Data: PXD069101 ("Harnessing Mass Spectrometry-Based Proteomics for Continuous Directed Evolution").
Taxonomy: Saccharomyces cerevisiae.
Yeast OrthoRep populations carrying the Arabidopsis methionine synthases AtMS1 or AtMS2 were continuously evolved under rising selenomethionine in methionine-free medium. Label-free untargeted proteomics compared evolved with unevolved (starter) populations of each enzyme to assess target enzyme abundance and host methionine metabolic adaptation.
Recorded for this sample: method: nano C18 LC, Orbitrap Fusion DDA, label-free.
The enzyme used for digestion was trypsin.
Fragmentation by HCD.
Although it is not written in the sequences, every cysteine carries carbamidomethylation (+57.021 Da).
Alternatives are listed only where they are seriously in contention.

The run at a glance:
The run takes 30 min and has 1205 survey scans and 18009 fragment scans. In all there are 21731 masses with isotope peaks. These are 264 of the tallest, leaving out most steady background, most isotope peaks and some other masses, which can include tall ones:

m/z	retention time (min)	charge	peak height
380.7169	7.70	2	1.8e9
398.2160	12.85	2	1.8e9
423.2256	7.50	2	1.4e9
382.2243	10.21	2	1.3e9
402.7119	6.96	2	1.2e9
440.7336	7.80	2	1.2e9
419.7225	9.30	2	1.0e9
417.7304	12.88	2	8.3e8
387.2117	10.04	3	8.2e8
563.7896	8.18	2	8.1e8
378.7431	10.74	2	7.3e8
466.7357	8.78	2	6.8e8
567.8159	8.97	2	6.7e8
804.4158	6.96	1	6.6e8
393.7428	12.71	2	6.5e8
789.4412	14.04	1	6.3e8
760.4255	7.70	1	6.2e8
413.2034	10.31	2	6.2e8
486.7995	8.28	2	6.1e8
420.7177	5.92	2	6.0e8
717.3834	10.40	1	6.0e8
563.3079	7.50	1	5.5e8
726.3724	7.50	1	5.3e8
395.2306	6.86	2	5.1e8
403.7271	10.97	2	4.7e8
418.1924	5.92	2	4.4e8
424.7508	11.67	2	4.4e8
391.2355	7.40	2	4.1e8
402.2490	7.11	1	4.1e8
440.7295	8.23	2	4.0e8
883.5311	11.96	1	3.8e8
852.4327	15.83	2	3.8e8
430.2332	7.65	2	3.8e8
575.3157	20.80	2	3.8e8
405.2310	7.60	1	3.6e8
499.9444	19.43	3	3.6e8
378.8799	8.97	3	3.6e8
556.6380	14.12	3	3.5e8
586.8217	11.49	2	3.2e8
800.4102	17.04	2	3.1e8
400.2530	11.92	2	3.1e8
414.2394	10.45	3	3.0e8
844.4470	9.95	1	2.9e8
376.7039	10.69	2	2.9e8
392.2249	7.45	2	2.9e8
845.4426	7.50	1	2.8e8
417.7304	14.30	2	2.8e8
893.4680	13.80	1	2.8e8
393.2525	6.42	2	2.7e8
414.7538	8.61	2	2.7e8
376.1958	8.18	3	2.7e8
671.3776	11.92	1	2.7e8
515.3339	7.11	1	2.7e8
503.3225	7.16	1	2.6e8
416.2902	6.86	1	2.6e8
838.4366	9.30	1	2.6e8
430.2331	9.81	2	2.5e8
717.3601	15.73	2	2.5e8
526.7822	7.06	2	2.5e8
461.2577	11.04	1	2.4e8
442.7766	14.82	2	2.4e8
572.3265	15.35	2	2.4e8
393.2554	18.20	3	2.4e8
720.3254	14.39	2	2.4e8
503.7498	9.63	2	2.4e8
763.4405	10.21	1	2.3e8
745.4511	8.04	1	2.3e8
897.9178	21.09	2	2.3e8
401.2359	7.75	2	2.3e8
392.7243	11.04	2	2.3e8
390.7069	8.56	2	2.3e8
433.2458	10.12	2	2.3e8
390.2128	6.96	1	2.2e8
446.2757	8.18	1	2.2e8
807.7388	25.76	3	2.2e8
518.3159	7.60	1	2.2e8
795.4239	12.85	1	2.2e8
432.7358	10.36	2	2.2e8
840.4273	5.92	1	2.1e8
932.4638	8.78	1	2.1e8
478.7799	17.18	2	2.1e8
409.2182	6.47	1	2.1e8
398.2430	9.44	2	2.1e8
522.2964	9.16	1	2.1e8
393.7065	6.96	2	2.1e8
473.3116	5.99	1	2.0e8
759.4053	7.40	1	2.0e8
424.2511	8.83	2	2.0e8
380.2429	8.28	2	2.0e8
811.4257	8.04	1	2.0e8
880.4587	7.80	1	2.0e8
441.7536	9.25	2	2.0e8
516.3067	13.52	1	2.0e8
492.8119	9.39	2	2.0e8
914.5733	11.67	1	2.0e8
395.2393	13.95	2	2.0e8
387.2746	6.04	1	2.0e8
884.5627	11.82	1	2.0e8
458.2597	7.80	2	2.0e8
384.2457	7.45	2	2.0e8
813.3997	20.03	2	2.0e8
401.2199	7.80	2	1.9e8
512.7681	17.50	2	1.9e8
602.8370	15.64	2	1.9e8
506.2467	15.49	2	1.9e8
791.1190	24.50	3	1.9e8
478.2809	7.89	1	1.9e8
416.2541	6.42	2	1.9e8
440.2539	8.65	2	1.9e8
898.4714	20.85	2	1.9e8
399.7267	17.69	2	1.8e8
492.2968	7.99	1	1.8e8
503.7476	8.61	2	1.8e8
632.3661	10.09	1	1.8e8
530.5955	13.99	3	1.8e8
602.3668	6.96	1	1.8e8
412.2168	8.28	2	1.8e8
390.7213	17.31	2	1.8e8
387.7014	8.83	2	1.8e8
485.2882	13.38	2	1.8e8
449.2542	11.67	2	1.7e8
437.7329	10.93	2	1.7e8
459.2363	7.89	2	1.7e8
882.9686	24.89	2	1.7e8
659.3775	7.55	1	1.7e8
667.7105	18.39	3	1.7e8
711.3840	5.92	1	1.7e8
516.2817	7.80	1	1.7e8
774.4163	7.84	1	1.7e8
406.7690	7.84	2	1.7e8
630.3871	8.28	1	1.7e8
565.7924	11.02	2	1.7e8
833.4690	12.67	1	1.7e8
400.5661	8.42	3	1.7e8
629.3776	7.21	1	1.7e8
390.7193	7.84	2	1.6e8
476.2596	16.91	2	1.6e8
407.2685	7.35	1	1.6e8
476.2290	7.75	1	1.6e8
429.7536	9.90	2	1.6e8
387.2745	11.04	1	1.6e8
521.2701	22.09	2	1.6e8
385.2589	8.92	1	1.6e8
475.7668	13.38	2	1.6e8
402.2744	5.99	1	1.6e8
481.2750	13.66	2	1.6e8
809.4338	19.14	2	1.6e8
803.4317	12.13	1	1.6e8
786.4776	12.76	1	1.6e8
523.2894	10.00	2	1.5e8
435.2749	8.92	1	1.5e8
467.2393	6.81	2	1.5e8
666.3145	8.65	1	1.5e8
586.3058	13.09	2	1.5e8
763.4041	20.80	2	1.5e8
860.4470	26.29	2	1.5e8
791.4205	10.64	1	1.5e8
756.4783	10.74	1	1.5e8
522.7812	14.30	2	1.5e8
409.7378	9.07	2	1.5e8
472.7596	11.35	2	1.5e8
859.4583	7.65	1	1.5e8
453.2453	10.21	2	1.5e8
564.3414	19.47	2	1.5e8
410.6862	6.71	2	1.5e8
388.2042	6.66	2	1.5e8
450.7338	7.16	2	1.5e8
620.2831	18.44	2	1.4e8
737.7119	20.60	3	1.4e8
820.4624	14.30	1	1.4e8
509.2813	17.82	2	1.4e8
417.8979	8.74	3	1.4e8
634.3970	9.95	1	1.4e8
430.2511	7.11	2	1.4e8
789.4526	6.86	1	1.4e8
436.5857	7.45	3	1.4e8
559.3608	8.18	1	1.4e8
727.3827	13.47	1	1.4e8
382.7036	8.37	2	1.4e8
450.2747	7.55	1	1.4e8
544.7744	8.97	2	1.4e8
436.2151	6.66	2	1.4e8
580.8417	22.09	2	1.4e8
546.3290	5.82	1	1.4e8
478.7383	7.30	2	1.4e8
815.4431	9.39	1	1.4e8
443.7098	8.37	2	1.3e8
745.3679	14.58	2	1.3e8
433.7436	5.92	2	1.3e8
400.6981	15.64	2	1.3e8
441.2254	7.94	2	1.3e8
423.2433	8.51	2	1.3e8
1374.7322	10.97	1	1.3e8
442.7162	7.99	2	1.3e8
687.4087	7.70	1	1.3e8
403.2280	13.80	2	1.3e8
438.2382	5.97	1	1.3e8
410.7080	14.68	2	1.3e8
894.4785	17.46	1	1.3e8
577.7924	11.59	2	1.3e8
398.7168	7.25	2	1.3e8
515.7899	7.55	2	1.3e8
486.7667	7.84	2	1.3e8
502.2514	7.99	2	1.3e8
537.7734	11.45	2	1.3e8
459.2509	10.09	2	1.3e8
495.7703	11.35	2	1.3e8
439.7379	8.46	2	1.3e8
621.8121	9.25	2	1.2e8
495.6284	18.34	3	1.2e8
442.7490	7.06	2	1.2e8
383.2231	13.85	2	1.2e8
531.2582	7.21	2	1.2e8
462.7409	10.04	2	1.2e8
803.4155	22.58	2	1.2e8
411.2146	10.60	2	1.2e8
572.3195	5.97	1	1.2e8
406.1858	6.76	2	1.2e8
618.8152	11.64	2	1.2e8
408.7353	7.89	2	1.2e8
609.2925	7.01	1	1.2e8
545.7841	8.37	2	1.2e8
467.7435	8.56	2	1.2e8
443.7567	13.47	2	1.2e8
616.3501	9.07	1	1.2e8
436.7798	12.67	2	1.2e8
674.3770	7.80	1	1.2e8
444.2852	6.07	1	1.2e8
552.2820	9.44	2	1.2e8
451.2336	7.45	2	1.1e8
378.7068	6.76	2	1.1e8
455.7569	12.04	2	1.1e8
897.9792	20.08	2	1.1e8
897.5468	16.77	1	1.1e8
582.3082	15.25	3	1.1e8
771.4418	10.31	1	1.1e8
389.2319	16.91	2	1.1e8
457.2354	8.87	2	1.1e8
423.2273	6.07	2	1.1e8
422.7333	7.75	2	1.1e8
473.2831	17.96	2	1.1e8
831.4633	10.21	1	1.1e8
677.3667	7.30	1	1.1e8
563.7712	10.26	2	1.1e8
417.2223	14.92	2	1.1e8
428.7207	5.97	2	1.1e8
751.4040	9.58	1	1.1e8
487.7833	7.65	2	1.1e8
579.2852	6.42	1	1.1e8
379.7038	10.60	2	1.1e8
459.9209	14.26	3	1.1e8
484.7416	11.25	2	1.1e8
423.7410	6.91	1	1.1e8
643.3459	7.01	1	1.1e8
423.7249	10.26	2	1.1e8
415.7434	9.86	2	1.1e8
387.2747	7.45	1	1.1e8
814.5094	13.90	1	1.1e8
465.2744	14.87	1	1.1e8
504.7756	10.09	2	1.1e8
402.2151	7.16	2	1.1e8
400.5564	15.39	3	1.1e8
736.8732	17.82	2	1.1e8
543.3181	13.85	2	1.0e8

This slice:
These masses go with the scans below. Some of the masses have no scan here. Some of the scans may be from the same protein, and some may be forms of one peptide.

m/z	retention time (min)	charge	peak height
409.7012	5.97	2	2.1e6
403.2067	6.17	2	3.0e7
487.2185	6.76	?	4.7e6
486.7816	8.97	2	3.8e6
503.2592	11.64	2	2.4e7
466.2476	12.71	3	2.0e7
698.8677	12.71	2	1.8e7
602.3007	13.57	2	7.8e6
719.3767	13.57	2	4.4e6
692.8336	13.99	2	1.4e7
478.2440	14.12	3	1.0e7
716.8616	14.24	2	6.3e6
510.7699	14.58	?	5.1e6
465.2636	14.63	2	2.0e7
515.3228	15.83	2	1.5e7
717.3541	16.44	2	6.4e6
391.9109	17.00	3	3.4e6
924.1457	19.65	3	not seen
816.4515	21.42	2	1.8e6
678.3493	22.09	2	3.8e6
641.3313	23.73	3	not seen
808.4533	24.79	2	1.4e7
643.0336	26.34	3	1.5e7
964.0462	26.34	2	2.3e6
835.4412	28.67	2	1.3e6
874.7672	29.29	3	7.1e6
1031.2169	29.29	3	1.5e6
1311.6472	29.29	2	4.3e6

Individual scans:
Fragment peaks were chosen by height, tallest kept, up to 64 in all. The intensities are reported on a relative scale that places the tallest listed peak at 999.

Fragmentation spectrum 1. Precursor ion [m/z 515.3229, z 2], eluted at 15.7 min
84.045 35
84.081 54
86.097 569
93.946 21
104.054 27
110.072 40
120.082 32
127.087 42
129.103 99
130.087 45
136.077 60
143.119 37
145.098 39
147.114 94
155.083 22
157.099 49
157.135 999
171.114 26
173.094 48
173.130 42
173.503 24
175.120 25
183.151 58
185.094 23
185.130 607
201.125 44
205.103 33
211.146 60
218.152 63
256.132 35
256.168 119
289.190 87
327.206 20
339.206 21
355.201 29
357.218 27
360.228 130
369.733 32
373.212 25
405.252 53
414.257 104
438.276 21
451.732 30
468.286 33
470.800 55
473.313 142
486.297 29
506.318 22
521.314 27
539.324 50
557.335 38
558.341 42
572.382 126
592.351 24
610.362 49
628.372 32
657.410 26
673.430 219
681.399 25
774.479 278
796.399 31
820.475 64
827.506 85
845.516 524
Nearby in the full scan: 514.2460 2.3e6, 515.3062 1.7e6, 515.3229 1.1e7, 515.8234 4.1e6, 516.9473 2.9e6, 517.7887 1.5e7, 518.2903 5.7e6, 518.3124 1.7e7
Fragment assignments:
| m/z | ion |
|---|---|
| 147.114 | y1 +K |
| 218.152 | y2 +A |
| 289.190 | y3 +A |
| 360.228 | y4 +A |
| 473.313 | y5 +L |
| 572.382 | y6 +V |
| 673.430 | y7 +T |
| 774.479 | y8 +T |
| 845.516 | y9 +A |
| 185.130 | b2 +AL |
| 256.168 | b3 +A |
| 357.218 | b4 +T |
| 557.335 | b6 +TV |
| 129.103 | y1-H2O |
| 130.087 | y1-NH3 |
| 201.125 | y2-NH3 |
| 827.506 | y9-H2O |
| 414.257 | y9-H2O++ |
| 470.800 | y10-H2O++ |
| 339.206 | b4-H2O |
| 539.324 | b6-H2O |
| 157.135 | a2 |
| 506.318 | precursor-H2O++ |
| 145.098 | internal AT-CO |
| 155.083 | internal AT-H2O |
| 173.094 | internal AT |
| 327.206 | internal LAAA |
| 373.212 | internal ATTV |
| 84.081 | immonium K-NH3 |
| 86.097 | immonium L/I |
Peptide: ALATTVLAAAK
Chance of being right: 99%
Source protein: Flavohemoprotein (YHB1, P39676)

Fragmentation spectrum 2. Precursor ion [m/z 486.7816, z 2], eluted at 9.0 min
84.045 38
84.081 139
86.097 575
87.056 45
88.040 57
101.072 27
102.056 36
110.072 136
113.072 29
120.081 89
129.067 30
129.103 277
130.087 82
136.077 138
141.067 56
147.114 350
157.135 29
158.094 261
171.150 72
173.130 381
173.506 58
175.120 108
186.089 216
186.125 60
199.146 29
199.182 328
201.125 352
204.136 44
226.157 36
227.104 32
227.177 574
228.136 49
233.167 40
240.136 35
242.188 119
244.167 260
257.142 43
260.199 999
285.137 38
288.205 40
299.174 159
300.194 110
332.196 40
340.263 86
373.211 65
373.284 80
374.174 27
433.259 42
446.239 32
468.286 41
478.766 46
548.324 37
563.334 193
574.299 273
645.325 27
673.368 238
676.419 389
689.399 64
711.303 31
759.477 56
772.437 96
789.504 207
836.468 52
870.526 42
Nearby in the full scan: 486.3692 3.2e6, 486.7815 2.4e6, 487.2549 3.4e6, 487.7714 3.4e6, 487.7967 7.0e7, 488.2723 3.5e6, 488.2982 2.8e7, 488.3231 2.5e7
Fragment assignments:
| m/z | ion |
|---|---|
| 147.114 | y1 +K |
| 204.136 | y2 +G |
| 332.196 | y4 +GA |
| 446.239 | y5 +N |
| 574.299 | y7 +GA |
| 673.368 | y8 +V |
| 772.437 | y9 +V |
| 201.125 | b2 +SL |
| 300.194 | b3 +V |
| 129.103 | y1-H2O |
| 130.087 | y1-NH3 |
| 186.125 | y2-H2O |
| 173.130 | a2 |
| 186.089 | internal GAG |
| 228.136 | internal VGA |
| 84.081 | immonium K-NH3 |
| 86.097 | immonium L/I |
| 87.056 | immonium N |
Peptide: SLVVGANGAGK
Chance of being right: 99%
Source protein: CCR4-associated factor 16 (CAF16, P43569)

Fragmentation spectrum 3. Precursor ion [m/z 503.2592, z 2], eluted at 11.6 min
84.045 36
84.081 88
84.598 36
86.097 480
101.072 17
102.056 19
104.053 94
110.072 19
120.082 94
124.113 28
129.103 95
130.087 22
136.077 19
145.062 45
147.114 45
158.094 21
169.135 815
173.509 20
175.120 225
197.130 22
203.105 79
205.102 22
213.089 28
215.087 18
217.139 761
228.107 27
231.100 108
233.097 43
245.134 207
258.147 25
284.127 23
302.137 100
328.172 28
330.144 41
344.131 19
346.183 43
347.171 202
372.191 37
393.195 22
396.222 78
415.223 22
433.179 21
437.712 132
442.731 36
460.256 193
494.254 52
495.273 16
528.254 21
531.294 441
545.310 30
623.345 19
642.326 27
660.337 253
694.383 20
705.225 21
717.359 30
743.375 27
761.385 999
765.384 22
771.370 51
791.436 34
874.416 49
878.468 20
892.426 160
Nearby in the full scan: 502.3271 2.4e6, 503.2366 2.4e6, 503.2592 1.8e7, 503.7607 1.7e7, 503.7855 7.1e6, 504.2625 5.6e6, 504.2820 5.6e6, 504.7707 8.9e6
Fragment assignments:
| m/z | ion |
|---|---|
| 175.120 | y1 +R |
| 347.171 | y3 +GD |
| 460.256 | y4 +I |
| 531.294 | y5 +A |
| 660.337 | y6 +E |
| 761.385 | y7 +T |
| 892.426 | y8 +M |
| 245.134 | b2 +LM |
| 346.183 | b3 +T |
| 158.094 | y1-NH3 |
| 330.144 | y3-NH3 |
| 642.326 | y6-H2O |
| 743.375 | y7-H2O |
| 372.191 | y7-H2O++ |
| 874.416 | y8-H2O |
| 437.712 | y8-H2O++ |
| 328.172 | b3-H2O |
| 528.254 | b5-H2O |
| 217.139 | a2 |
| 494.254 | precursor-H2O++ |
| 203.105 | internal TE-CO |
| 205.102 | internal MT-CO |
| 213.089 | internal TE-H2O |
| 215.087 | internal MT-H2O |
| 231.100 | internal TE |
| 233.097 | internal MT |
| 284.127 | internal TEA-H2O |
| 302.137 | internal TEA |
| 415.223 | internal TEAI |
| 433.179 | internal MTEA |
| 84.045 | immonium E-H2O |
| 86.097 | immonium L/I |
| 102.056 | immonium E |
| 104.053 | immonium M |
Peptide: LMTEAIGDR
Chance of being right: 99%
Source protein: GMP synthase [glutamine-hydrolyzing] (GUA1, P38625)

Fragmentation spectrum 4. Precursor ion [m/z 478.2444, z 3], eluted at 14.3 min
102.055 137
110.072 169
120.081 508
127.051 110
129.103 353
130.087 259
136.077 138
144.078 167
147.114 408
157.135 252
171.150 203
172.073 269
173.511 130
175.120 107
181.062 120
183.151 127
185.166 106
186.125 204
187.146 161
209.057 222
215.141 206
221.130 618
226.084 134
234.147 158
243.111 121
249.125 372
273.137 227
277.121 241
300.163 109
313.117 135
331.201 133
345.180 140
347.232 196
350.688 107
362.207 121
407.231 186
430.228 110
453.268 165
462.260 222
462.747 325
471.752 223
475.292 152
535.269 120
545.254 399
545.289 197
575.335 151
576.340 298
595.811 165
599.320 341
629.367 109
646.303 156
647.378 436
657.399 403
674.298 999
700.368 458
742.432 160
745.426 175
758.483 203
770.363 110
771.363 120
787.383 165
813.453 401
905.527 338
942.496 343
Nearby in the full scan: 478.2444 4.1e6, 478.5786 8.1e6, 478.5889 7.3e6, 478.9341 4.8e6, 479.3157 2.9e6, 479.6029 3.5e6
Fragment assignments:
| m/z | ion |
|---|---|
| 147.114 | y1 +K |
| 347.232 | y3 +SL |
| 462.260 | y4 +D |
| 599.320 | y5 +H |
| 300.163 | y5++ |
| 700.368 | y6 +T |
| 350.688 | y6++ |
| 813.453 | y7 +L |
| 407.231 | y7++ |
| 942.496 | y8 +E |
| 471.752 | y8++ |
| 545.289 | y9++ +F |
| 595.811 | y10++ +T |
| 172.073 | b2 +NG |
| 243.111 | b3 +A |
| 129.103 | y1-H2O |
| 130.087 | y1-NH3 |
| 462.747 | y8-H2O++ |
| 226.084 | b3-NH3 |
| 144.078 | a2 |
| 102.055 | immonium E |
| 110.072 | immonium H |
| 120.081 | immonium F |
Peptide: NGATFELTHDSLK
Chance of being right: 99%
Source protein: Ornithine carbamoyltransferase (ARG3, P05150)

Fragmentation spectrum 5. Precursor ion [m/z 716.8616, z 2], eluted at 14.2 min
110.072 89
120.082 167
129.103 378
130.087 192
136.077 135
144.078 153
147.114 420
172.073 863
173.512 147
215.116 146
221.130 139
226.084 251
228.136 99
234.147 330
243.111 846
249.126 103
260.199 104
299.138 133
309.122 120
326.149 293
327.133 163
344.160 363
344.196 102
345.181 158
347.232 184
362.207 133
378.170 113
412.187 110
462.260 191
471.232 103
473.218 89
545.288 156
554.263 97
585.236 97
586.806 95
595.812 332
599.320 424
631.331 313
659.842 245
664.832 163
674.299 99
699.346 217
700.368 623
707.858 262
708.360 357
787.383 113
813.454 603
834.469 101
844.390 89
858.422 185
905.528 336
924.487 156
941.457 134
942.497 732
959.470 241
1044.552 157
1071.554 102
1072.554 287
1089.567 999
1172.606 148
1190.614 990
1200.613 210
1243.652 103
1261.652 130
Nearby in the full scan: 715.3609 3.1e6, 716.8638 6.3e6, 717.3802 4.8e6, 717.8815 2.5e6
The same neutral mass as scan 4, at another charge and at about the same time. The peaks in common include that scan's y3, y4, y5, y6, y7, y8, y9++ and y10++.
Fragment assignments:
| m/z | ion |
|---|---|
| 147.114 | y1 +K |
| 260.199 | y2 +L |
| 347.232 | y3 +S |
| 462.260 | y4 +D |
| 599.320 | y5 +H |
| 700.368 | y6 +T |
| 813.454 | y7 +L |
| 942.497 | y8 +E |
| 1089.567 | y9 +F |
| 545.288 | y9++ |
| 1190.614 | y10 +T |
| 595.812 | y10++ |
| 1261.652 | y11 +A |
| 631.331 | y11++ |
| 659.842 | y12++ +G |
| 172.073 | b2 +NG |
| 243.111 | b3 +A |
| 344.160 | b4 +T |
| 129.103 | y1-H2O |
| 130.087 | y1-NH3 |
| 924.487 | y8-H2O |
| 1071.554 | y9-H2O |
| 1172.606 | y10-H2O |
| 586.806 | y10-H2O++ |
| 1243.652 | y11-H2O |
| 226.084 | b3-NH3 |
| 326.149 | b4-H2O |
| 327.133 | b4-NH3 |
| 473.218 | b5-H2O |
| 144.078 | a2 |
| 215.116 | a3 |
| 707.858 | precursor-H2O++ |
| 221.130 | internal TF-CO |
| 249.126 | internal TF |
| 378.170 | internal TFE |
| 110.072 | immonium H |
| 120.082 | immonium F |
| 708.360 | precursor-H2O++ isotope |
Peptide: NGATFELTHDSLK
Chance of being right: 99%
Source protein: Ornithine carbamoyltransferase (ARG3, P05150)

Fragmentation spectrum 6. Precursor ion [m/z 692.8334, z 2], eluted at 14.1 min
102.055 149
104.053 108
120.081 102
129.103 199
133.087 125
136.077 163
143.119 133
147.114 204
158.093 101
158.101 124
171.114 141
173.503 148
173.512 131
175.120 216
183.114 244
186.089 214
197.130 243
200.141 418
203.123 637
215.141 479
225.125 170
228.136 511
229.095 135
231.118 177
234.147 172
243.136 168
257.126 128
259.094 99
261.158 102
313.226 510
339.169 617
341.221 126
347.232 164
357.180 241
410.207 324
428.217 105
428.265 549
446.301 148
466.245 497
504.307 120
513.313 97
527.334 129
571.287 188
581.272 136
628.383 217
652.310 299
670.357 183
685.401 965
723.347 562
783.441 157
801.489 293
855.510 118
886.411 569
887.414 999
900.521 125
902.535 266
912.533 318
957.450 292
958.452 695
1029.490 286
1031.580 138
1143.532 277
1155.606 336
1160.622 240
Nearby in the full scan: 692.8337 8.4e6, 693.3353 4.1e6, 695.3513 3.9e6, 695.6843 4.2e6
Fragment assignments:
| m/z | ion |
|---|---|
| 175.120 | y1 +R |
| 466.245 | y4 +GYA |
| 581.272 | y5 +D |
| 652.310 | y6 +A |
| 723.347 | y7 +A |
| 886.411 | y8 +Y |
| 957.450 | y9 +A |
| 243.136 | b2 +EL |
| 357.180 | b3 +N |
| 428.217 | b4 +A |
| 158.093 | y1-NH3 |
| 225.125 | b2-H2O |
| 339.169 | b3-H2O |
| 410.207 | b4-H2O |
| 102.055 | a1 |
| 215.141 | a2 |
| 257.126 | internal NAA |
| 136.077 | immonium Y |
Peptide: ELNAAYAADGYAR
Chance of being right: 99%
Source protein: Pyruvate decarboxylase isozyme 1 (PDC1, P06169) (or a close relative)

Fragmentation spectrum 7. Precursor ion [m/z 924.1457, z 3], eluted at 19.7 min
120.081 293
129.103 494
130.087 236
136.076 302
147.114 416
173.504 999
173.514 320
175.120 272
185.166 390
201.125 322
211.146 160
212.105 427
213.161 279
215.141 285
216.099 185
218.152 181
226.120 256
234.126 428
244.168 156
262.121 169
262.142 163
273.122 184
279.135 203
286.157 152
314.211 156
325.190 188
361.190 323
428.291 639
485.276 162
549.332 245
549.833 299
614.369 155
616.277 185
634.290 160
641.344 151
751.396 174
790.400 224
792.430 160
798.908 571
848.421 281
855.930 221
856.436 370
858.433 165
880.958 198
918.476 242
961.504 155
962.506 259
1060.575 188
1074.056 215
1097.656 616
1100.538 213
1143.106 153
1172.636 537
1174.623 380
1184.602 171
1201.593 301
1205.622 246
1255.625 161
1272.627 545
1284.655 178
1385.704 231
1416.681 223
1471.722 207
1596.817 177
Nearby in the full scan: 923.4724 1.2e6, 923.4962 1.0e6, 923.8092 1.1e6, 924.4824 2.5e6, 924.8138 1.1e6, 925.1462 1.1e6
Fragment assignments:
| m/z | ion |
|---|---|
| 147.114 | y1 +K |
| 262.142 | y2 +D |
| 858.433 | y8 |
| 1100.538 | y10 +NQ |
| 1201.593 | y11 +T |
| 1272.627 | y12 +A |
| 1596.817 | y15 +PNI |
| 798.908 | y15++ |
| 855.930 | y16++ +N |
| 634.290 | b5 |
| 848.421 | b7 +TI |
| 961.504 | b8 +L |
| 1060.575 | b9 +V |
| 1174.623 | b10 +N |
| 1385.704 | b12 +PN |
| 129.103 | y1-H2O |
| 130.087 | y1-NH3 |
| 790.400 | y15-NH3++ |
| 616.277 | b5-H2O |
| 918.476 | precursor-NH3+++ |
| 325.190 | internal PNI |
| 120.081 | immonium F |
| 856.436 | y16++ isotope |
Peptide: EDNKFTILVNPNIATNQTSHSLADK
Chance of being right: 99%
Source protein: Carbamoyl phosphate synthase arginine-specific large chain (CPA2, P03965)

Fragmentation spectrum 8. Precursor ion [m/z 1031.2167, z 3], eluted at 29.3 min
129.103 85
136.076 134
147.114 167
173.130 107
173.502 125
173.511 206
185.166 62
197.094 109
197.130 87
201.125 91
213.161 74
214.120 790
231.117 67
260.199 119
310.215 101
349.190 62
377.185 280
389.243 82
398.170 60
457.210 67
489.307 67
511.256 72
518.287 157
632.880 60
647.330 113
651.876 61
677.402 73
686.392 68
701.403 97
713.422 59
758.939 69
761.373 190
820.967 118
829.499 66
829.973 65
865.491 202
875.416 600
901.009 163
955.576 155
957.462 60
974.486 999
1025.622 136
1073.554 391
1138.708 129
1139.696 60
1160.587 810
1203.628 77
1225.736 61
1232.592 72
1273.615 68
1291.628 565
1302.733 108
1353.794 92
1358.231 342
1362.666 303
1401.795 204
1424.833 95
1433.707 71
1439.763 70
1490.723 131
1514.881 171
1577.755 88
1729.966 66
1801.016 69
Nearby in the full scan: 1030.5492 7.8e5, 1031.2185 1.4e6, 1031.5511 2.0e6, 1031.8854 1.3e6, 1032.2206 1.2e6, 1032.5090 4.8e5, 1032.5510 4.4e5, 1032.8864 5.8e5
Fragment assignments:
| m/z | ion |
|---|---|
| 147.114 | y1 +K |
| 260.199 | y2 +L |
| 389.243 | y3 +E |
| 518.287 | y4 +E |
| 647.330 | y5 +E |
| 761.373 | y6 +N |
| 875.416 | y7 +N |
| 974.486 | y8 +V |
| 1073.554 | y9 +V |
| 1160.587 | y10 +S |
| 1291.628 | y11 +M |
| 1362.666 | y12 +A |
| 1433.707 | y13 +A |
| 1490.723 | y14 +G |
| 1577.755 | y15 +S |
| 1203.628 | y22++ |
| 1358.231 | y25++ +PVL |
| 1439.763 | y26++ +Y |
| 214.120 | b2 +VN |
| 377.185 | b3 +Y |
| 686.392 | b6 +PVL |
| 955.576 | b8 +IR |
| 1302.733 | b11 +PSY |
| 1401.795 | b12 +V |
| 701.403 | b12++ |
| 1514.881 | b13 +L |
| 829.973 | b15++ +SG |
| 1729.966 | b16 +A |
| 865.491 | b16++ |
| 1801.016 | b17 +A |
| 901.009 | b17++ |
| 129.103 | y1-H2O |
| 957.462 | y8-NH3 |
| 1273.615 | y11-H2O |
| 197.094 | b2-NH3 |
| 457.210 | b4-NH3 |
| 820.967 | b15-H2O++ |
| 349.190 | a3 |
| 173.130 | internal LS-CO |
| 185.166 | internal VL-CO |
| 197.130 | internal PV |
| 201.125 | internal LS |
| 213.161 | internal VL |
| 310.215 | internal PVL |
| 136.076 | immonium Y |
Peptide: VNYPVLIRPSYVLSGAAMSVVNNEEELK
Chance of being right: 99%
Source protein: Carbamoyl phosphate synthase arginine-specific large chain (CPA2, P03965)

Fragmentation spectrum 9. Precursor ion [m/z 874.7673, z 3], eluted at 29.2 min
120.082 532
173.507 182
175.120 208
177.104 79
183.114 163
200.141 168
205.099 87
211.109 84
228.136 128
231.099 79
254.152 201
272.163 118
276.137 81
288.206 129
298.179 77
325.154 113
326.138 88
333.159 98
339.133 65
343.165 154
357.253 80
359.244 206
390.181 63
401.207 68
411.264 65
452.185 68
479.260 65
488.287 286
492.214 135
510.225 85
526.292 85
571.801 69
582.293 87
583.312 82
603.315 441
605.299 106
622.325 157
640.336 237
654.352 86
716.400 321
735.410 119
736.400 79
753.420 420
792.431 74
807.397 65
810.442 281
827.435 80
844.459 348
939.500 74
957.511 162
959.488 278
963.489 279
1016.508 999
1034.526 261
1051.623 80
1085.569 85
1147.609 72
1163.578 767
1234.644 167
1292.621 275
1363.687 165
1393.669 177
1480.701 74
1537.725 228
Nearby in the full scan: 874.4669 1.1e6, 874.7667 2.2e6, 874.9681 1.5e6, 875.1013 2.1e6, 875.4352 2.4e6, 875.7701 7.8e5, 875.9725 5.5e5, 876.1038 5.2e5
Fragment assignments:
| m/z | ion |
|---|---|
| 175.120 | y1 +R |
| 288.206 | y2 +L |
| 359.244 | y3 +A |
| 488.287 | y4 +E |
| 603.315 | y5 +D |
| 716.400 | y6 +L |
| 844.459 | y7 +Q |
| 959.488 | y8 +D |
| 1016.508 | y9 +G |
| 1163.578 | y10 +F |
| 582.293 | y10++ |
| 1292.621 | y11 +E |
| 1393.669 | y12 +T |
| 1480.701 | y13 +S |
| 1537.725 | y14 +G |
| 228.136 | b2 +QV |
| 343.165 | b3 +D |
| 640.336 | b6 +PSL |
| 753.420 | b7 +L |
| 810.442 | b8 +G |
| 957.511 | b9 +F |
| 1085.569 | b10 +Q |
| 827.435 | y7-NH3 |
| 211.109 | b2-NH3 |
| 325.154 | b3-H2O |
| 326.138 | b3-NH3 |
| 510.225 | b5-NH3 |
| 622.325 | b6-H2O |
| 735.410 | b7-H2O |
| 736.400 | b7-NH3 |
| 792.431 | b8-H2O |
| 939.500 | b9-H2O |
| 200.141 | a2 |
| 177.104 | internal GF-CO |
| 205.099 | internal GF |
| 231.099 | internal TE |
| 276.137 | internal FQ |
| 298.179 | internal PSL |
| 333.159 | internal GFQ |
| 390.181 | internal GFQG |
| 411.264 | internal PSLL |
| 120.082 | immonium F |
Peptide: QVDPSLLGFQGSTEFGDQLDEALR
Chance of being right: 99%
Source protein: Carbamoyl phosphate synthase arginine-specific large chain (CPA2, P03965)

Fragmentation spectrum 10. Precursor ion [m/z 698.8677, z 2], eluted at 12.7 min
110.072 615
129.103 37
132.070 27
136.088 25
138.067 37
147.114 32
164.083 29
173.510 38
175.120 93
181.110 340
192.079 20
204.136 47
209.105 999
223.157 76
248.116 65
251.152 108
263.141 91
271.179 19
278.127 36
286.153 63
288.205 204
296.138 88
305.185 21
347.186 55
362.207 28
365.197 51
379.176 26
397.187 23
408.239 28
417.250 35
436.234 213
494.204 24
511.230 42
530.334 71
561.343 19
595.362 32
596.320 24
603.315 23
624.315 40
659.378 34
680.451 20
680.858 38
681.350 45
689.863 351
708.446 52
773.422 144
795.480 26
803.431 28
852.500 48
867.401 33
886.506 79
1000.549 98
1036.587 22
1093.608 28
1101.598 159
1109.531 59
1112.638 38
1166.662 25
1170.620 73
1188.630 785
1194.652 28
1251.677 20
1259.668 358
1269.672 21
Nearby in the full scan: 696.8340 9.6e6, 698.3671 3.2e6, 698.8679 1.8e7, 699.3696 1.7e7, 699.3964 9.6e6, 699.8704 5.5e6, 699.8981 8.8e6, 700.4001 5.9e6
Fragment assignments:
| m/z | ion |
|---|---|
| 175.120 | y1 +R |
| 288.205 | y2 +I |
| 417.250 | y3 +E |
| 530.334 | y4 +L |
| 659.378 | y5 +E |
| 773.422 | y6 +N |
| 886.506 | y7 +I |
| 1000.549 | y8 +N |
| 1101.598 | y9 +T |
| 1188.630 | y10 +S |
| 1259.668 | y11 +A |
| 209.105 | b2 +HA |
| 296.138 | b3 +S |
| 397.187 | b4 +T |
| 511.230 | b5 +N |
| 624.315 | b6 +I |
| 867.401 | b8 +NE |
| 1109.531 | b10 +LE |
| 271.179 | y2-NH3 |
| 1170.620 | y10-H2O |
| 278.127 | b3-H2O |
| 379.176 | b4-H2O |
| 494.204 | b5-NH3 |
| 181.110 | a2 |
| 596.320 | a6 |
| 689.863 | precursor-H2O++ |
| 110.072 | immonium H |
Peptide: HASTNINELEIR
Chance of being right: 99%
Source protein: Carbamoyl phosphate synthase arginine-specific large chain (CPA2, P03965)

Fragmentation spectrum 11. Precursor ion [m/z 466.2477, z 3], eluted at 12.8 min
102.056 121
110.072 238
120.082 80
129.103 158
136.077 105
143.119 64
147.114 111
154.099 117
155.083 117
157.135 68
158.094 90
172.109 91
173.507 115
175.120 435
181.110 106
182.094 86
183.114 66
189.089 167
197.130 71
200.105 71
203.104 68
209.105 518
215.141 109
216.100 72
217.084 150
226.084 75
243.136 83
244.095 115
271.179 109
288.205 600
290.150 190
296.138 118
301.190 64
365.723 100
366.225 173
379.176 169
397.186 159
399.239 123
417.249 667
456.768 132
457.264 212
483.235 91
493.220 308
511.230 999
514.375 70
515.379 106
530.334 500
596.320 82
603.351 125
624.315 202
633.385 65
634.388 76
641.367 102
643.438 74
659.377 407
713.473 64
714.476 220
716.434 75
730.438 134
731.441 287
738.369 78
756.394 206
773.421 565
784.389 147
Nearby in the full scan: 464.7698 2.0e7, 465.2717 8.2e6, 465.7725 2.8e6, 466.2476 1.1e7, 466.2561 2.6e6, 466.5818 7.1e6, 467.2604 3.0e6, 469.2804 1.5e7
The same neutral mass as scan 10, in a different charge state and at about the same time. The peaks in common include scan 10's b5, b6, y1, y2, y3, y4, y5 and y6.
Fragment assignments:
| m/z | ion |
|---|---|
| 175.120 | y1 +R |
| 288.205 | y2 +I |
| 417.249 | y3 +E |
| 530.334 | y4 +L |
| 659.377 | y5 +E |
| 773.421 | y6 +N |
| 209.105 | b2 +HA |
| 296.138 | b3 +S |
| 397.186 | b4 +T |
| 511.230 | b5 +N |
| 624.315 | b6 +I |
| 158.094 | y1-NH3 |
| 271.179 | y2-NH3 |
| 399.239 | y3-H2O |
| 641.367 | y5-H2O |
| 756.394 | y6-NH3 |
| 379.176 | b4-H2O |
| 493.220 | b5-H2O |
| 181.110 | a2 |
| 483.235 | a5 |
| 596.320 | a6 |
| 189.089 | internal ST |
| 215.141 | internal EL-CO |
| 216.100 | internal TN |
| 226.084 | internal NE-H2O |
| 243.136 | internal EL |
| 244.095 | internal NE |
| 102.056 | immonium E |
| 110.072 | immonium H |
Peptide: HASTNINELEIR
Chance of being right: 99%
Source protein: Carbamoyl phosphate synthase arginine-specific large chain (CPA2, P03965)

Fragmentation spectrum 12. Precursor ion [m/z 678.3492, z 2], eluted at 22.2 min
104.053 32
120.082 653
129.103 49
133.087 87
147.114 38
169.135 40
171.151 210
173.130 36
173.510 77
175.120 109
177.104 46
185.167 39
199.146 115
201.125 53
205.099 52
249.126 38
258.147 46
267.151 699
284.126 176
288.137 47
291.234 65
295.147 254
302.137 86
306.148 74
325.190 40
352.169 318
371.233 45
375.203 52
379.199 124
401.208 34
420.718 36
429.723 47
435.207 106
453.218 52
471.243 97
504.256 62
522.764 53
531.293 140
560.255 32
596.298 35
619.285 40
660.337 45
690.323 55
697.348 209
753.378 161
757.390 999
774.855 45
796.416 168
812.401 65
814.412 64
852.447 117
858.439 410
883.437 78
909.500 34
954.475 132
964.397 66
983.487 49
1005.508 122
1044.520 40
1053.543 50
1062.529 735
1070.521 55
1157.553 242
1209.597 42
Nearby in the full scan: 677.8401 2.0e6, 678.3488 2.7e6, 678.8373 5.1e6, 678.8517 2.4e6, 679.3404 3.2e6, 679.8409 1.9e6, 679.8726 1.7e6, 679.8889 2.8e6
Fragment assignments:
| m/z | ion |
|---|---|
| 175.120 | y1 +R |
| 753.378 | y6 |
| 852.447 | y7 +V |
| 983.487 | y8 +M |
| 1070.521 | y9 +S |
| 1157.553 | y10 +S |
| 199.146 | b2 +VV |
| 504.256 | b5 +SSM |
| 171.151 | a2 |
| 104.053 | immonium M |
| 120.082 | immonium F |
Peptide: VVSSMVSCIFAR
Chance of being right: 99%
Source protein: Ornithine carbamoyltransferase (ARG3, P05150)

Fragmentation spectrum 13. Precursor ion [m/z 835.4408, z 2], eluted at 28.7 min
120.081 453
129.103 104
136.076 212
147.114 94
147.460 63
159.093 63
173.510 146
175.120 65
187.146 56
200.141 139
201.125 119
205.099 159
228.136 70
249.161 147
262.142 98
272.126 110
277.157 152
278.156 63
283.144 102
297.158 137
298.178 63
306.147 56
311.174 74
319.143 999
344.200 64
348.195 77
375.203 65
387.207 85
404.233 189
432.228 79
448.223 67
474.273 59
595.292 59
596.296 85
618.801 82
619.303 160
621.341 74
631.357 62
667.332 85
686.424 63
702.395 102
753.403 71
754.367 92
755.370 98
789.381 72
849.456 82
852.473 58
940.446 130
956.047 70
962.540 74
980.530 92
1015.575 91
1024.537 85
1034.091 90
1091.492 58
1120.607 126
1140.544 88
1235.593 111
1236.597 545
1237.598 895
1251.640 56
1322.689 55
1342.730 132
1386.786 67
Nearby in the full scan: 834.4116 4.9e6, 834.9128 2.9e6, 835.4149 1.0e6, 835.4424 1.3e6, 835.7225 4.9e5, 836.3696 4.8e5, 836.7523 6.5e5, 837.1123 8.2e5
Fragment assignments:
| m/z | ion |
|---|---|
| 147.114 | y1 +K |
| 375.203 | y3 +NN |
| 474.273 | y4 +V |
| 621.341 | y5 +F |
| 849.456 | y7 +DI |
| 962.540 | y8 +I |
| 1120.607 | y10 +SA |
| 1251.640 | y11 +M |
| 1322.689 | y12 +A |
| 277.157 | b2 +LY |
| 348.195 | b3 +A |
| 129.103 | y1-H2O |
| 1015.575 | y9-H2O |
| 619.303 | b6-H2O |
| 249.161 | a2 |
| 306.147 | internal YAA |
| 120.081 | immonium F |
| 136.076 | immonium Y |
Peptide: LYAAMSAIDIFVNNK
Chance of being right: 99%
Source protein: Ornithine carbamoyltransferase (ARG3, P05150)

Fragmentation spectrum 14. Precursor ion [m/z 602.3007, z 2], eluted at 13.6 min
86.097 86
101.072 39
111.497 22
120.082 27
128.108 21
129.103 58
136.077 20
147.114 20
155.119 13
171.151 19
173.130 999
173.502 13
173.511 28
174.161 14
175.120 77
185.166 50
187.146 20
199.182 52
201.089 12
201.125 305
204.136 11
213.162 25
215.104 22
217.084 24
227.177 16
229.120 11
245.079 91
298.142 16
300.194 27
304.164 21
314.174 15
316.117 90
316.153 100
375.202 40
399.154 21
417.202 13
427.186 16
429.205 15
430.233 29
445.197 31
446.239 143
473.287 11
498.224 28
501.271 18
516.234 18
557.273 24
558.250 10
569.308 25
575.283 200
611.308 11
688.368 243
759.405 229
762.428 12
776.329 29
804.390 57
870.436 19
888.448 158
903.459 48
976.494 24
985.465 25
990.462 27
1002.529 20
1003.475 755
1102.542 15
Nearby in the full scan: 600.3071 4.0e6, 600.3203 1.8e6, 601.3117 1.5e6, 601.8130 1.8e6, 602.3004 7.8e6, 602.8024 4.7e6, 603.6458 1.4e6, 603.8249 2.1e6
Fragment assignments:
| m/z | ion |
|---|---|
| 175.120 | y1 +R |
| 304.164 | y2 +E |
| 375.202 | y3 +A |
| 446.239 | y4 +A |
| 575.283 | y5 +E |
| 688.368 | y6 +L |
| 759.405 | y7 +A |
| 888.448 | y8 +E |
| 1003.475 | y9 +D |
| 1102.542 | y10 +V |
| 201.125 | b2 +TV |
| 316.153 | b3 +D |
| 445.197 | b4 +E |
| 516.234 | b5 +A |
| 557.273 | y5-H2O |
| 558.250 | y5-NH3 |
| 870.436 | y8-H2O |
| 985.465 | y9-H2O |
| 298.142 | b3-H2O |
| 427.186 | b4-H2O |
| 498.224 | b5-H2O |
| 611.308 | b6-H2O |
| 173.130 | a2 |
| 417.202 | a4 |
| 201.089 | internal EA |
| 215.104 | internal VD |
| 217.084 | internal DE-CO |
| 245.079 | internal DE |
| 314.174 | internal EAL |
| 316.117 | internal DEA |
| 86.097 | immonium L/I |
Peptide: TVDEALEAAER
Chance of being right: 99%
Source protein: Carbamoyl phosphate synthase arginine-specific large chain (CPA2, P03965)

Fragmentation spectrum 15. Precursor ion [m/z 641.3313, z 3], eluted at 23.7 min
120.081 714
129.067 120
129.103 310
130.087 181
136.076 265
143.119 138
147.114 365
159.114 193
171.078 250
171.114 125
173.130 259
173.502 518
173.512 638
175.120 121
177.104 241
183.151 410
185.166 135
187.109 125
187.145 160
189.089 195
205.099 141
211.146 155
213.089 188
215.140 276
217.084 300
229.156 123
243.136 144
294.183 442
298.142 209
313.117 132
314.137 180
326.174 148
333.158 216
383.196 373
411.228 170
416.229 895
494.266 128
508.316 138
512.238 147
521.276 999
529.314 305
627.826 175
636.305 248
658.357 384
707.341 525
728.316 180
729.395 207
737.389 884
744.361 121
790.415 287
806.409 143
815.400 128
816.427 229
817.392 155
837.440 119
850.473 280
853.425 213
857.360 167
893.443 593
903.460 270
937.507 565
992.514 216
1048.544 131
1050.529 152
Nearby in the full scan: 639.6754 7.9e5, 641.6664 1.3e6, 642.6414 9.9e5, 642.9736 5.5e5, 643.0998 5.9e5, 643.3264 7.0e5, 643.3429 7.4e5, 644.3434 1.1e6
Fragment assignments:
| m/z | ion |
|---|---|
| 147.114 | y1 +K |
| 521.276 | y4 +PNY |
| 636.305 | y5 +D |
| 707.341 | y6 +A |
| 806.409 | y7 +V |
| 893.443 | y8 +S |
| 992.514 | y9 +V |
| 205.099 | b2 +GF |
| 333.158 | b3 +Q |
| 817.392 | b7 |
| 129.103 | y1-H2O |
| 130.087 | y1-NH3 |
| 177.104 | a2 |
| 383.196 | internal VADP |
| 120.081 | immonium F |
| 136.076 | immonium Y |
Peptide: GFQINQELVSVADPNYK
Chance of being right: 99%
Source protein: Ornithine carbamoyltransferase (ARG3, P05150)

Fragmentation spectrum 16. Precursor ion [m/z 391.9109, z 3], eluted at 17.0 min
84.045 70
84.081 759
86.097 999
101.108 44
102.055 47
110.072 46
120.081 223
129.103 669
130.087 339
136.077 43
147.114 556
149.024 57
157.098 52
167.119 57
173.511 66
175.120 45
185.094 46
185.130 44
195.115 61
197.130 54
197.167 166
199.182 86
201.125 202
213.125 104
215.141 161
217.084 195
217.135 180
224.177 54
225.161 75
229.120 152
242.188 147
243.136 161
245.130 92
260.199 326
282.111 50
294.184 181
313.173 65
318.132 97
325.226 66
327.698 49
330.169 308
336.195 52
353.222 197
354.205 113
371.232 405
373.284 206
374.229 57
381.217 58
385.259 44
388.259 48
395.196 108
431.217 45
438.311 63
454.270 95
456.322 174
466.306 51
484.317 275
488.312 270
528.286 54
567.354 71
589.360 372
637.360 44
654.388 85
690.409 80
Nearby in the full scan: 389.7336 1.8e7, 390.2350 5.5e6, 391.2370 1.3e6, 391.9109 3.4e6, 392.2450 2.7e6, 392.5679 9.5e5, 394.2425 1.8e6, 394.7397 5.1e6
Fragment assignments:
| m/z | ion |
|---|---|
| 147.114 | y1 +K |
| 260.199 | y2 +I |
| 373.284 | y3 +L |
| 488.312 | y4 +D |
| 589.360 | y5 +T |
| 690.409 | y6 +T |
| 242.188 | b2 +KL |
| 371.232 | b3 +E |
| 484.317 | b4 +I |
| 129.103 | y1-H2O |
| 130.087 | y1-NH3 |
| 224.177 | b2-H2O |
| 225.161 | b2-NH3 |
| 353.222 | b3-H2O |
| 354.205 | b3-NH3 |
| 466.306 | b4-H2O |
| 567.354 | b5-H2O |
| 101.108 | a1 |
| 456.322 | a4 |
| 197.130 | internal IT-H2O |
| 201.125 | internal DL-CO |
| 215.141 | internal IT |
| 217.084 | internal TD |
| 229.120 | internal DL |
| 243.136 | internal LE |
| 318.132 | internal TTD |
| 330.169 | internal TDL |
| 431.217 | internal ITTD |
| 84.045 | immonium E-H2O |
| 84.081 | immonium K-NH3 |
| 86.097 | immonium L/I |
| 102.055 | immonium E |
Peptide: KLEITTDLIK
Chance of being right: 99%
Source protein: Dethiobiotin synthetase (BIO4, P53630)

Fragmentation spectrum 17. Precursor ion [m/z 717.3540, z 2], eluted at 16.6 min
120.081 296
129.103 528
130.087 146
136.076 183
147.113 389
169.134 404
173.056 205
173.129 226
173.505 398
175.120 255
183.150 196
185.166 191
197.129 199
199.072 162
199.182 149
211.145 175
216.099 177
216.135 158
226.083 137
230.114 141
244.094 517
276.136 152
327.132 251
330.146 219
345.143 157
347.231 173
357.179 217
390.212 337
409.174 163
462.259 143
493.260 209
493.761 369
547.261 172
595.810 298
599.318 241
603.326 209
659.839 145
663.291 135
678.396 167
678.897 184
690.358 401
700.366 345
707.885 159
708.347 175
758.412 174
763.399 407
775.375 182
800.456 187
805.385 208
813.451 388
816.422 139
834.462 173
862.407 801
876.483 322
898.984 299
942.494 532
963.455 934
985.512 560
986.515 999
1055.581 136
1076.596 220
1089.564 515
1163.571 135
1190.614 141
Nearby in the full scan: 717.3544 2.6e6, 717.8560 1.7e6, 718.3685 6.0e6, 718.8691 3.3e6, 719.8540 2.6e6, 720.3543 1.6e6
Compared with scan 4, this peptide measures about 0.98 Da heavier. The peaks in common include that scan's y1, y3, y4, y5, y6, y7, y8 and y10++. Moved by the same mass: that scan's b2 to 173.056, b3 to 244.094.
Fragment assignments:
| m/z | ion |
|---|---|
| 147.113 | y1 +K |
| 347.231 | y3 +SL |
| 462.259 | y4 +D |
| 599.318 | y5 +H |
| 700.366 | y6 +T |
| 813.451 | y7 +L |
| 942.494 | y8 +E |
| 1089.564 | y9 +F |
| 1190.614 | y10 +T |
| 595.810 | y10++ |
| 659.839 | y12++ +GA |
| 173.056 | b2 +N[Deamidated]G |
| 244.094 | b3 +A |
| 345.143 | b4 +T |
| 129.103 | y1-H2O |
| 130.087 | y1-NH3 |
| 226.083 | b3-H2O |
| 327.132 | b4-H2O |
| 216.099 | a3 |
| 708.347 | precursor-H2O++ |
| 230.114 | internal GAT |
| 120.081 | immonium F |
Peptide: N[Deamidated]GATFELTHDSLK
Chance of being right: 99%
Source protein: Ornithine carbamoyltransferase (ARG3, P05150)

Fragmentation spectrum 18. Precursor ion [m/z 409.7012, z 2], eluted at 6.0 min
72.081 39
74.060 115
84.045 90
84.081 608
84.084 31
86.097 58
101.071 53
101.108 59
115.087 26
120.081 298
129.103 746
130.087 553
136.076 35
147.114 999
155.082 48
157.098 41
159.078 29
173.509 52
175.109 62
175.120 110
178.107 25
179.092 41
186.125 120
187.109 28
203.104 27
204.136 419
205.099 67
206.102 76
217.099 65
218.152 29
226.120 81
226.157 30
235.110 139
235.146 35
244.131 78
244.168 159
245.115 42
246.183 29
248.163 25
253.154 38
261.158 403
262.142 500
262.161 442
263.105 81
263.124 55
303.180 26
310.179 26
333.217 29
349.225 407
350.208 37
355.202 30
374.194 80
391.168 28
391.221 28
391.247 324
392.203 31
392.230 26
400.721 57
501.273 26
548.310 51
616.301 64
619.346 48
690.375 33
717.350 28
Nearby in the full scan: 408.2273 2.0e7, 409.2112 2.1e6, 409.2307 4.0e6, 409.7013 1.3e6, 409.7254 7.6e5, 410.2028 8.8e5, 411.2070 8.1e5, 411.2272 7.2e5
Fragment assignments:
| m/z | ion |
|---|---|
| 147.114 | y1 +K |
| 244.168 | y2 +P |
| 501.273 | y4 +EQ |
| 616.301 | y5 +D |
| 717.350 | y6 +T |
| 203.104 | b2 +TT |
| 129.103 | y1-H2O |
| 130.087 | y1-NH3 |
| 226.157 | y2-H2O |
| 355.202 | y3-NH3 |
| 74.060 | a1 |
| 175.109 | a2 |
| 84.045 | immonium E-H2O |
| 84.081 | immonium K-NH3 |
| 101.071 | immonium Q |
| 101.108 | immonium K |
Peptide: TTDEQPK
Chance of being right: 99%
Source protein: Eukaryotic translation initiation factor 4B (TIF3, P34167)

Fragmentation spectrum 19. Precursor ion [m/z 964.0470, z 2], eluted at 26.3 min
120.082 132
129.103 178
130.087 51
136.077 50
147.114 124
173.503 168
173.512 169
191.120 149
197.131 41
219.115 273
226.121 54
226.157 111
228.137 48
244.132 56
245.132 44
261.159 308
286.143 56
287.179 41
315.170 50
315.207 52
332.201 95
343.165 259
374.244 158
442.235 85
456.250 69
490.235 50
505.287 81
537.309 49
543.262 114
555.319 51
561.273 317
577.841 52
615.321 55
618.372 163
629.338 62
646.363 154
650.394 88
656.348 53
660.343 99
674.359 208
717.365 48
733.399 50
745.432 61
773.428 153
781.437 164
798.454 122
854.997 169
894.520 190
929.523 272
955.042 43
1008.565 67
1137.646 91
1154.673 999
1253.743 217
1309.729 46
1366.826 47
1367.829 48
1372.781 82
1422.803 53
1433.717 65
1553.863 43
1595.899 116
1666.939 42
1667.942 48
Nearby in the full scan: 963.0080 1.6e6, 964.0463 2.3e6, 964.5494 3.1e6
Fragment assignments:
| m/z | ion |
|---|---|
| 147.114 | y1 +K |
| 261.159 | y2 +N |
| 374.244 | y3 +L |
| 505.287 | y4 +M |
| 618.372 | y5 +L |
| 733.399 | y6 +D |
| 929.523 | y8 +PV |
| 1154.673 | y10 +PK |
| 577.841 | y10++ |
| 1253.743 | y11 +V |
| 1366.826 | y12 +I |
| 1595.899 | y15 +GGD |
| 798.454 | y15++ |
| 854.997 | y16++ +L |
| 219.115 | b2 +AF |
| 332.201 | b3 +L |
| 561.273 | b6 +GGD |
| 674.359 | b7 +I |
| 773.428 | b8 +V |
| 1309.729 | b13 |
| 1422.803 | b14 +L |
| 1553.863 | b15 +M |
| 1666.939 | b16 +L |
| 129.103 | y1-H2O |
| 130.087 | y1-NH3 |
| 244.132 | y2-NH3 |
| 1137.646 | y10-NH3 |
| 543.262 | b6-H2O |
| 656.348 | b7-H2O |
| 646.363 | b13-H2O++ |
| 191.120 | a2 |
| 745.432 | a8 |
| 955.042 | precursor-H2O++ |
| 197.131 | internal VP |
| 226.157 | internal PK |
| 228.137 | internal LN |
| 245.132 | internal LM |
| 286.143 | internal GDI |
| 343.165 | internal LGGD |
| 537.309 | internal PKPVD |
| 650.394 | internal PKPVDL |
| 120.082 | immonium F |
| 1367.829 | y12 isotope |
| 1667.942 | b16 isotope |
Peptide: AFLGGDIVPKPVDLMLNK
Chance of being right: 99%
Source protein: Carbamoyl phosphate synthase arginine-specific large chain (CPA2, P03965)

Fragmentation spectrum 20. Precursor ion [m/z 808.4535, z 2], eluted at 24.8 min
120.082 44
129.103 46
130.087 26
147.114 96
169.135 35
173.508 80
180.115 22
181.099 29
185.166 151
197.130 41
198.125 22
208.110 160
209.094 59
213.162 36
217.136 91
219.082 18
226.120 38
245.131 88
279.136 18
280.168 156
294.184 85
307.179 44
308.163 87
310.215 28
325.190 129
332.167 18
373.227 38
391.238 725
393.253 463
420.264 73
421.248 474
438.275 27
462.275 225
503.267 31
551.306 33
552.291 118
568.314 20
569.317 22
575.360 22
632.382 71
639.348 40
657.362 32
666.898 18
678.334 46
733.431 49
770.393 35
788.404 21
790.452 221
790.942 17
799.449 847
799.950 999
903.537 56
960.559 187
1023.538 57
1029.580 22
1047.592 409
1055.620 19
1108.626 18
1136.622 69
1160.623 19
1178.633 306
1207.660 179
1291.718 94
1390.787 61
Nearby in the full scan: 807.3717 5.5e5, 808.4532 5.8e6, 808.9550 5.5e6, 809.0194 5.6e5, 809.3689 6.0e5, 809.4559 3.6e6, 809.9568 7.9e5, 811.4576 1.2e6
Fragment assignments:
| m/z | ion |
|---|---|
| 147.114 | y1 +K |
| 294.184 | y2 +F |
| 391.238 | y3 +P |
| 462.275 | y4 +A |
| 575.360 | y5 +L |
| 632.382 | y6 +G |
| 733.431 | y7 +T |
| 790.452 | y8 +G |
| 903.537 | y9 +L |
| 960.559 | y10 +G |
| 1047.592 | y11 +S |
| 1178.633 | y12 +M |
| 1291.718 | y13 +I |
| 1390.787 | y14 +V |
| 226.120 | b2 +QP |
| 325.190 | b3 +V |
| 438.275 | b4 +I |
| 569.317 | b5 +M |
| 129.103 | y1-H2O |
| 130.087 | y1-NH3 |
| 373.227 | y3-H2O |
| 1029.580 | y11-H2O |
| 1160.623 | y12-H2O |
| 208.110 | b2-H2O |
| 209.094 | b2-NH3 |
| 307.179 | b3-H2O |
| 308.163 | b3-NH3 |
| 420.264 | b4-H2O |
| 421.248 | b4-NH3 |
| 551.306 | b5-H2O |
| 552.291 | b5-NH3 |
| 1023.538 | b11-H2O |
| 1136.622 | b12-H2O |
| 1207.660 | b13-H2O |
| 198.125 | a2 |
| 799.449 | precursor-H2O++ |
| 169.135 | internal PV-CO |
| 185.166 | internal VI-CO |
| 197.130 | internal PV |
| 213.162 | internal VI |
| 217.136 | internal PF-CO |
| 219.082 | internal MS |
| 245.131 | internal PF |
| 310.215 | internal PVI |
| 332.167 | internal IMS |
| 120.082 | immonium F |
| 799.950 | precursor-H2O++ isotope |
Peptide: QPVIMSGLGTGLAPFK
Chance of being right: 99%
Source protein: Sulfite reductase [NADPH] flavoprotein component (MET10, P39692)

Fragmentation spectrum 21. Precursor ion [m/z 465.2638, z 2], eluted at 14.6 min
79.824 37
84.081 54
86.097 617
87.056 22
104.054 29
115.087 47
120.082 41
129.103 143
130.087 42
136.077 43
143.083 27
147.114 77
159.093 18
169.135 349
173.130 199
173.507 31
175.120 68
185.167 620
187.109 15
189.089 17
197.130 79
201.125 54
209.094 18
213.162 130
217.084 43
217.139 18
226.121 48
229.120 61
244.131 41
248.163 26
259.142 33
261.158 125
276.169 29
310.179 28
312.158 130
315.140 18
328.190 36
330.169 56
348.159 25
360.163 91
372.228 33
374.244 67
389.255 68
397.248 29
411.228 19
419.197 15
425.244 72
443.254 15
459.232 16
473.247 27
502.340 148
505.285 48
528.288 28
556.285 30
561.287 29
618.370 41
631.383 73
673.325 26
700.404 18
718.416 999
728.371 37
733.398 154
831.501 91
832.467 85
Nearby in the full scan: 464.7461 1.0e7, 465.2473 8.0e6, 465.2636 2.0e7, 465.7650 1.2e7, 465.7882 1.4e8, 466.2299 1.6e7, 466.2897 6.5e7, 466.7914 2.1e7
Relative to scan 19, this peptide measures about 997.57 Da lighter. Recurring here: that scan's y1, y2, y3, y4, y5 and y6. Shifted by that mass: scan 19's b13 to 312.158 (b3 here), b14 to 425.244 (b4 here), b15 to 556.285 (b5 here).
Fragment assignments:
| m/z | ion |
|---|---|
| 147.114 | y1 +K |
| 261.158 | y2 +N |
| 374.244 | y3 +L |
| 505.285 | y4 +M |
| 618.370 | y5 +L |
| 733.398 | y6 +D |
| 832.467 | y7 +V |
| 197.130 | b2 +PV |
| 312.158 | b3 +D |
| 425.244 | b4 +L |
| 556.285 | b5 +M |
| 129.103 | y1-H2O |
| 130.087 | y1-NH3 |
| 244.131 | y2-NH3 |
| 169.135 | a2 |
| 397.248 | a4 |
| 528.288 | a5 |
| 328.190 | internal VDL |
| 360.163 | internal DLM |
| 459.232 | internal VDLM |
| 473.247 | internal DLML |
| 84.081 | immonium K-NH3 |
| 86.097 | immonium L/I |
| 87.056 | immonium N |
| 104.054 | immonium M |
Peptide: PVDLMLNK
Chance of being right: 99%
Source protein: Carbamoyl phosphate synthase arginine-specific large chain (CPA2, P03965)

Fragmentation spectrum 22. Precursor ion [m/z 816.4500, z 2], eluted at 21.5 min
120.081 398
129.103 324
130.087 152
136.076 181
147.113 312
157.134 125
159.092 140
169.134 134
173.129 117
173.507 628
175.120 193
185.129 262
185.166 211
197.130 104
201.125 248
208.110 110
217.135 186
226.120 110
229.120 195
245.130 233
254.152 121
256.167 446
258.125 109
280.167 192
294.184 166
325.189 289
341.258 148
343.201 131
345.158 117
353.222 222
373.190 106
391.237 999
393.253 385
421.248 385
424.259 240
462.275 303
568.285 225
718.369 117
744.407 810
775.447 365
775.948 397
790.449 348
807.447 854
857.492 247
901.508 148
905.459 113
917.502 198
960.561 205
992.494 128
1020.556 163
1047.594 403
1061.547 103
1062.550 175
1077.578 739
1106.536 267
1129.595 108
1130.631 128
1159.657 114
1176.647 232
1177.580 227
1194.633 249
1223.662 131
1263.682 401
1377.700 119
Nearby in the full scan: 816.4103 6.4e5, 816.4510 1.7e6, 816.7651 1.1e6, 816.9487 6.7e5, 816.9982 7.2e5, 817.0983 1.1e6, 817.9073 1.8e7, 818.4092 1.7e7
Compared with scan 20, this peptide measures about 15.99 Da heavier. Shared peaks include that scan's b3, y1, y2, y3, y4, y8, y10 and y11. Moved by the same mass: scan 20's y12 to 1194.633.
Fragment assignments:
| m/z | ion |
|---|---|
| 147.113 | y1 +K |
| 294.184 | y2 +F |
| 391.237 | y3 +P |
| 462.275 | y4 +A |
| 790.449 | y8 |
| 960.561 | y10 +GL |
| 1047.594 | y11 +S |
| 1194.633 | y12 +M[Oxidation] |
| 226.120 | b2 +QP |
| 325.189 | b3 +V |
| 129.103 | y1-H2O |
| 130.087 | y1-NH3 |
| 1130.631 | y12-CH4SO |
| 208.110 | b2-H2O |
| 421.248 | b4-NH3 |
| 568.285 | b5-NH3 |
| 1223.662 | b13-H2O |
| 807.447 | precursor-H2O++ |
| 343.201 | internal TGLA |
| 120.081 | immonium F |
Peptide: QPVIM[Oxidation]SGLGTGLAPFK
Chance of being right: 99%
Source protein: Sulfite reductase [NADPH] flavoprotein component (MET10, P39692)

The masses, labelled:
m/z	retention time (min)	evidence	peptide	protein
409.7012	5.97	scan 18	TTDEQPK	TIF3
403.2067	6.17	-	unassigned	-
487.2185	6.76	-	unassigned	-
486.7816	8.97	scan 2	SLVVGANGAGK	CAF16
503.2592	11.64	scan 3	LMTEAIGDR	GUA1
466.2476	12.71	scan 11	HASTNINELEIR	CPA2
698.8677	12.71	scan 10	HASTNINELEIR	CPA2
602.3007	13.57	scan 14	TVDEALEAAER	CPA2
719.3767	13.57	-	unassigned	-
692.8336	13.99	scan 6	ELNAAYAADGYAR	PDC1 (or a close relative)
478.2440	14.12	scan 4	NGATFELTHDSLK	ARG3
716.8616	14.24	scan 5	NGATFELTHDSLK	ARG3
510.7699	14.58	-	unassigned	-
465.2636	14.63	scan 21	PVDLMLNK	CPA2
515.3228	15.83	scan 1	ALATTVLAAAK	YHB1
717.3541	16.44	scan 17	N[Deamidated]GATFELTHDSLK	ARG3
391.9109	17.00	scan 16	KLEITTDLIK	BIO4
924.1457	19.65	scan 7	EDNKFTILVNPNIATNQTSHSLADK	CPA2
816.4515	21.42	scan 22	QPVIM[Oxidation]SGLGTGLAPFK	MET10
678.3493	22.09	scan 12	VVSSMVSCIFAR	ARG3
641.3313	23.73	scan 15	GFQINQELVSVADPNYK	ARG3
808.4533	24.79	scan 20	QPVIMSGLGTGLAPFK	MET10
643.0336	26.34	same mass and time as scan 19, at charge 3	AFLGGDIVPKPVDLMLNK	CPA2
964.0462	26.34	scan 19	AFLGGDIVPKPVDLMLNK	CPA2
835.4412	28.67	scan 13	LYAAMSAIDIFVNNK	ARG3
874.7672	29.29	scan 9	QVDPSLLGFQGSTEFGDQLDEALR	CPA2
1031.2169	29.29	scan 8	VNYPVLIRPSYVLSGAAMSVVNNEEELK	CPA2
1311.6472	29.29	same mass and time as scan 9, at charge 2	QVDPSLLGFQGSTEFGDQLDEALR	CPA2

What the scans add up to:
- Scans 4, 5, 12, 13, 15 and 17: 4 peptides of Ornithine carbamoyltransferase (ARG3, P05150). These scans cover residues 107-118, 226-238, 269-285 and 317-331 of its 338 residues.
- Scans 7, 8, 9, 10, 11, 14, 19 and 21: 7 peptides of Carbamoyl phosphate synthase arginine-specific large chain (CPA2, P03965). These scans cover residues 60-84, 172-182, 418-441, 523-534, 727-754 and 888-905 of its 1118 residues.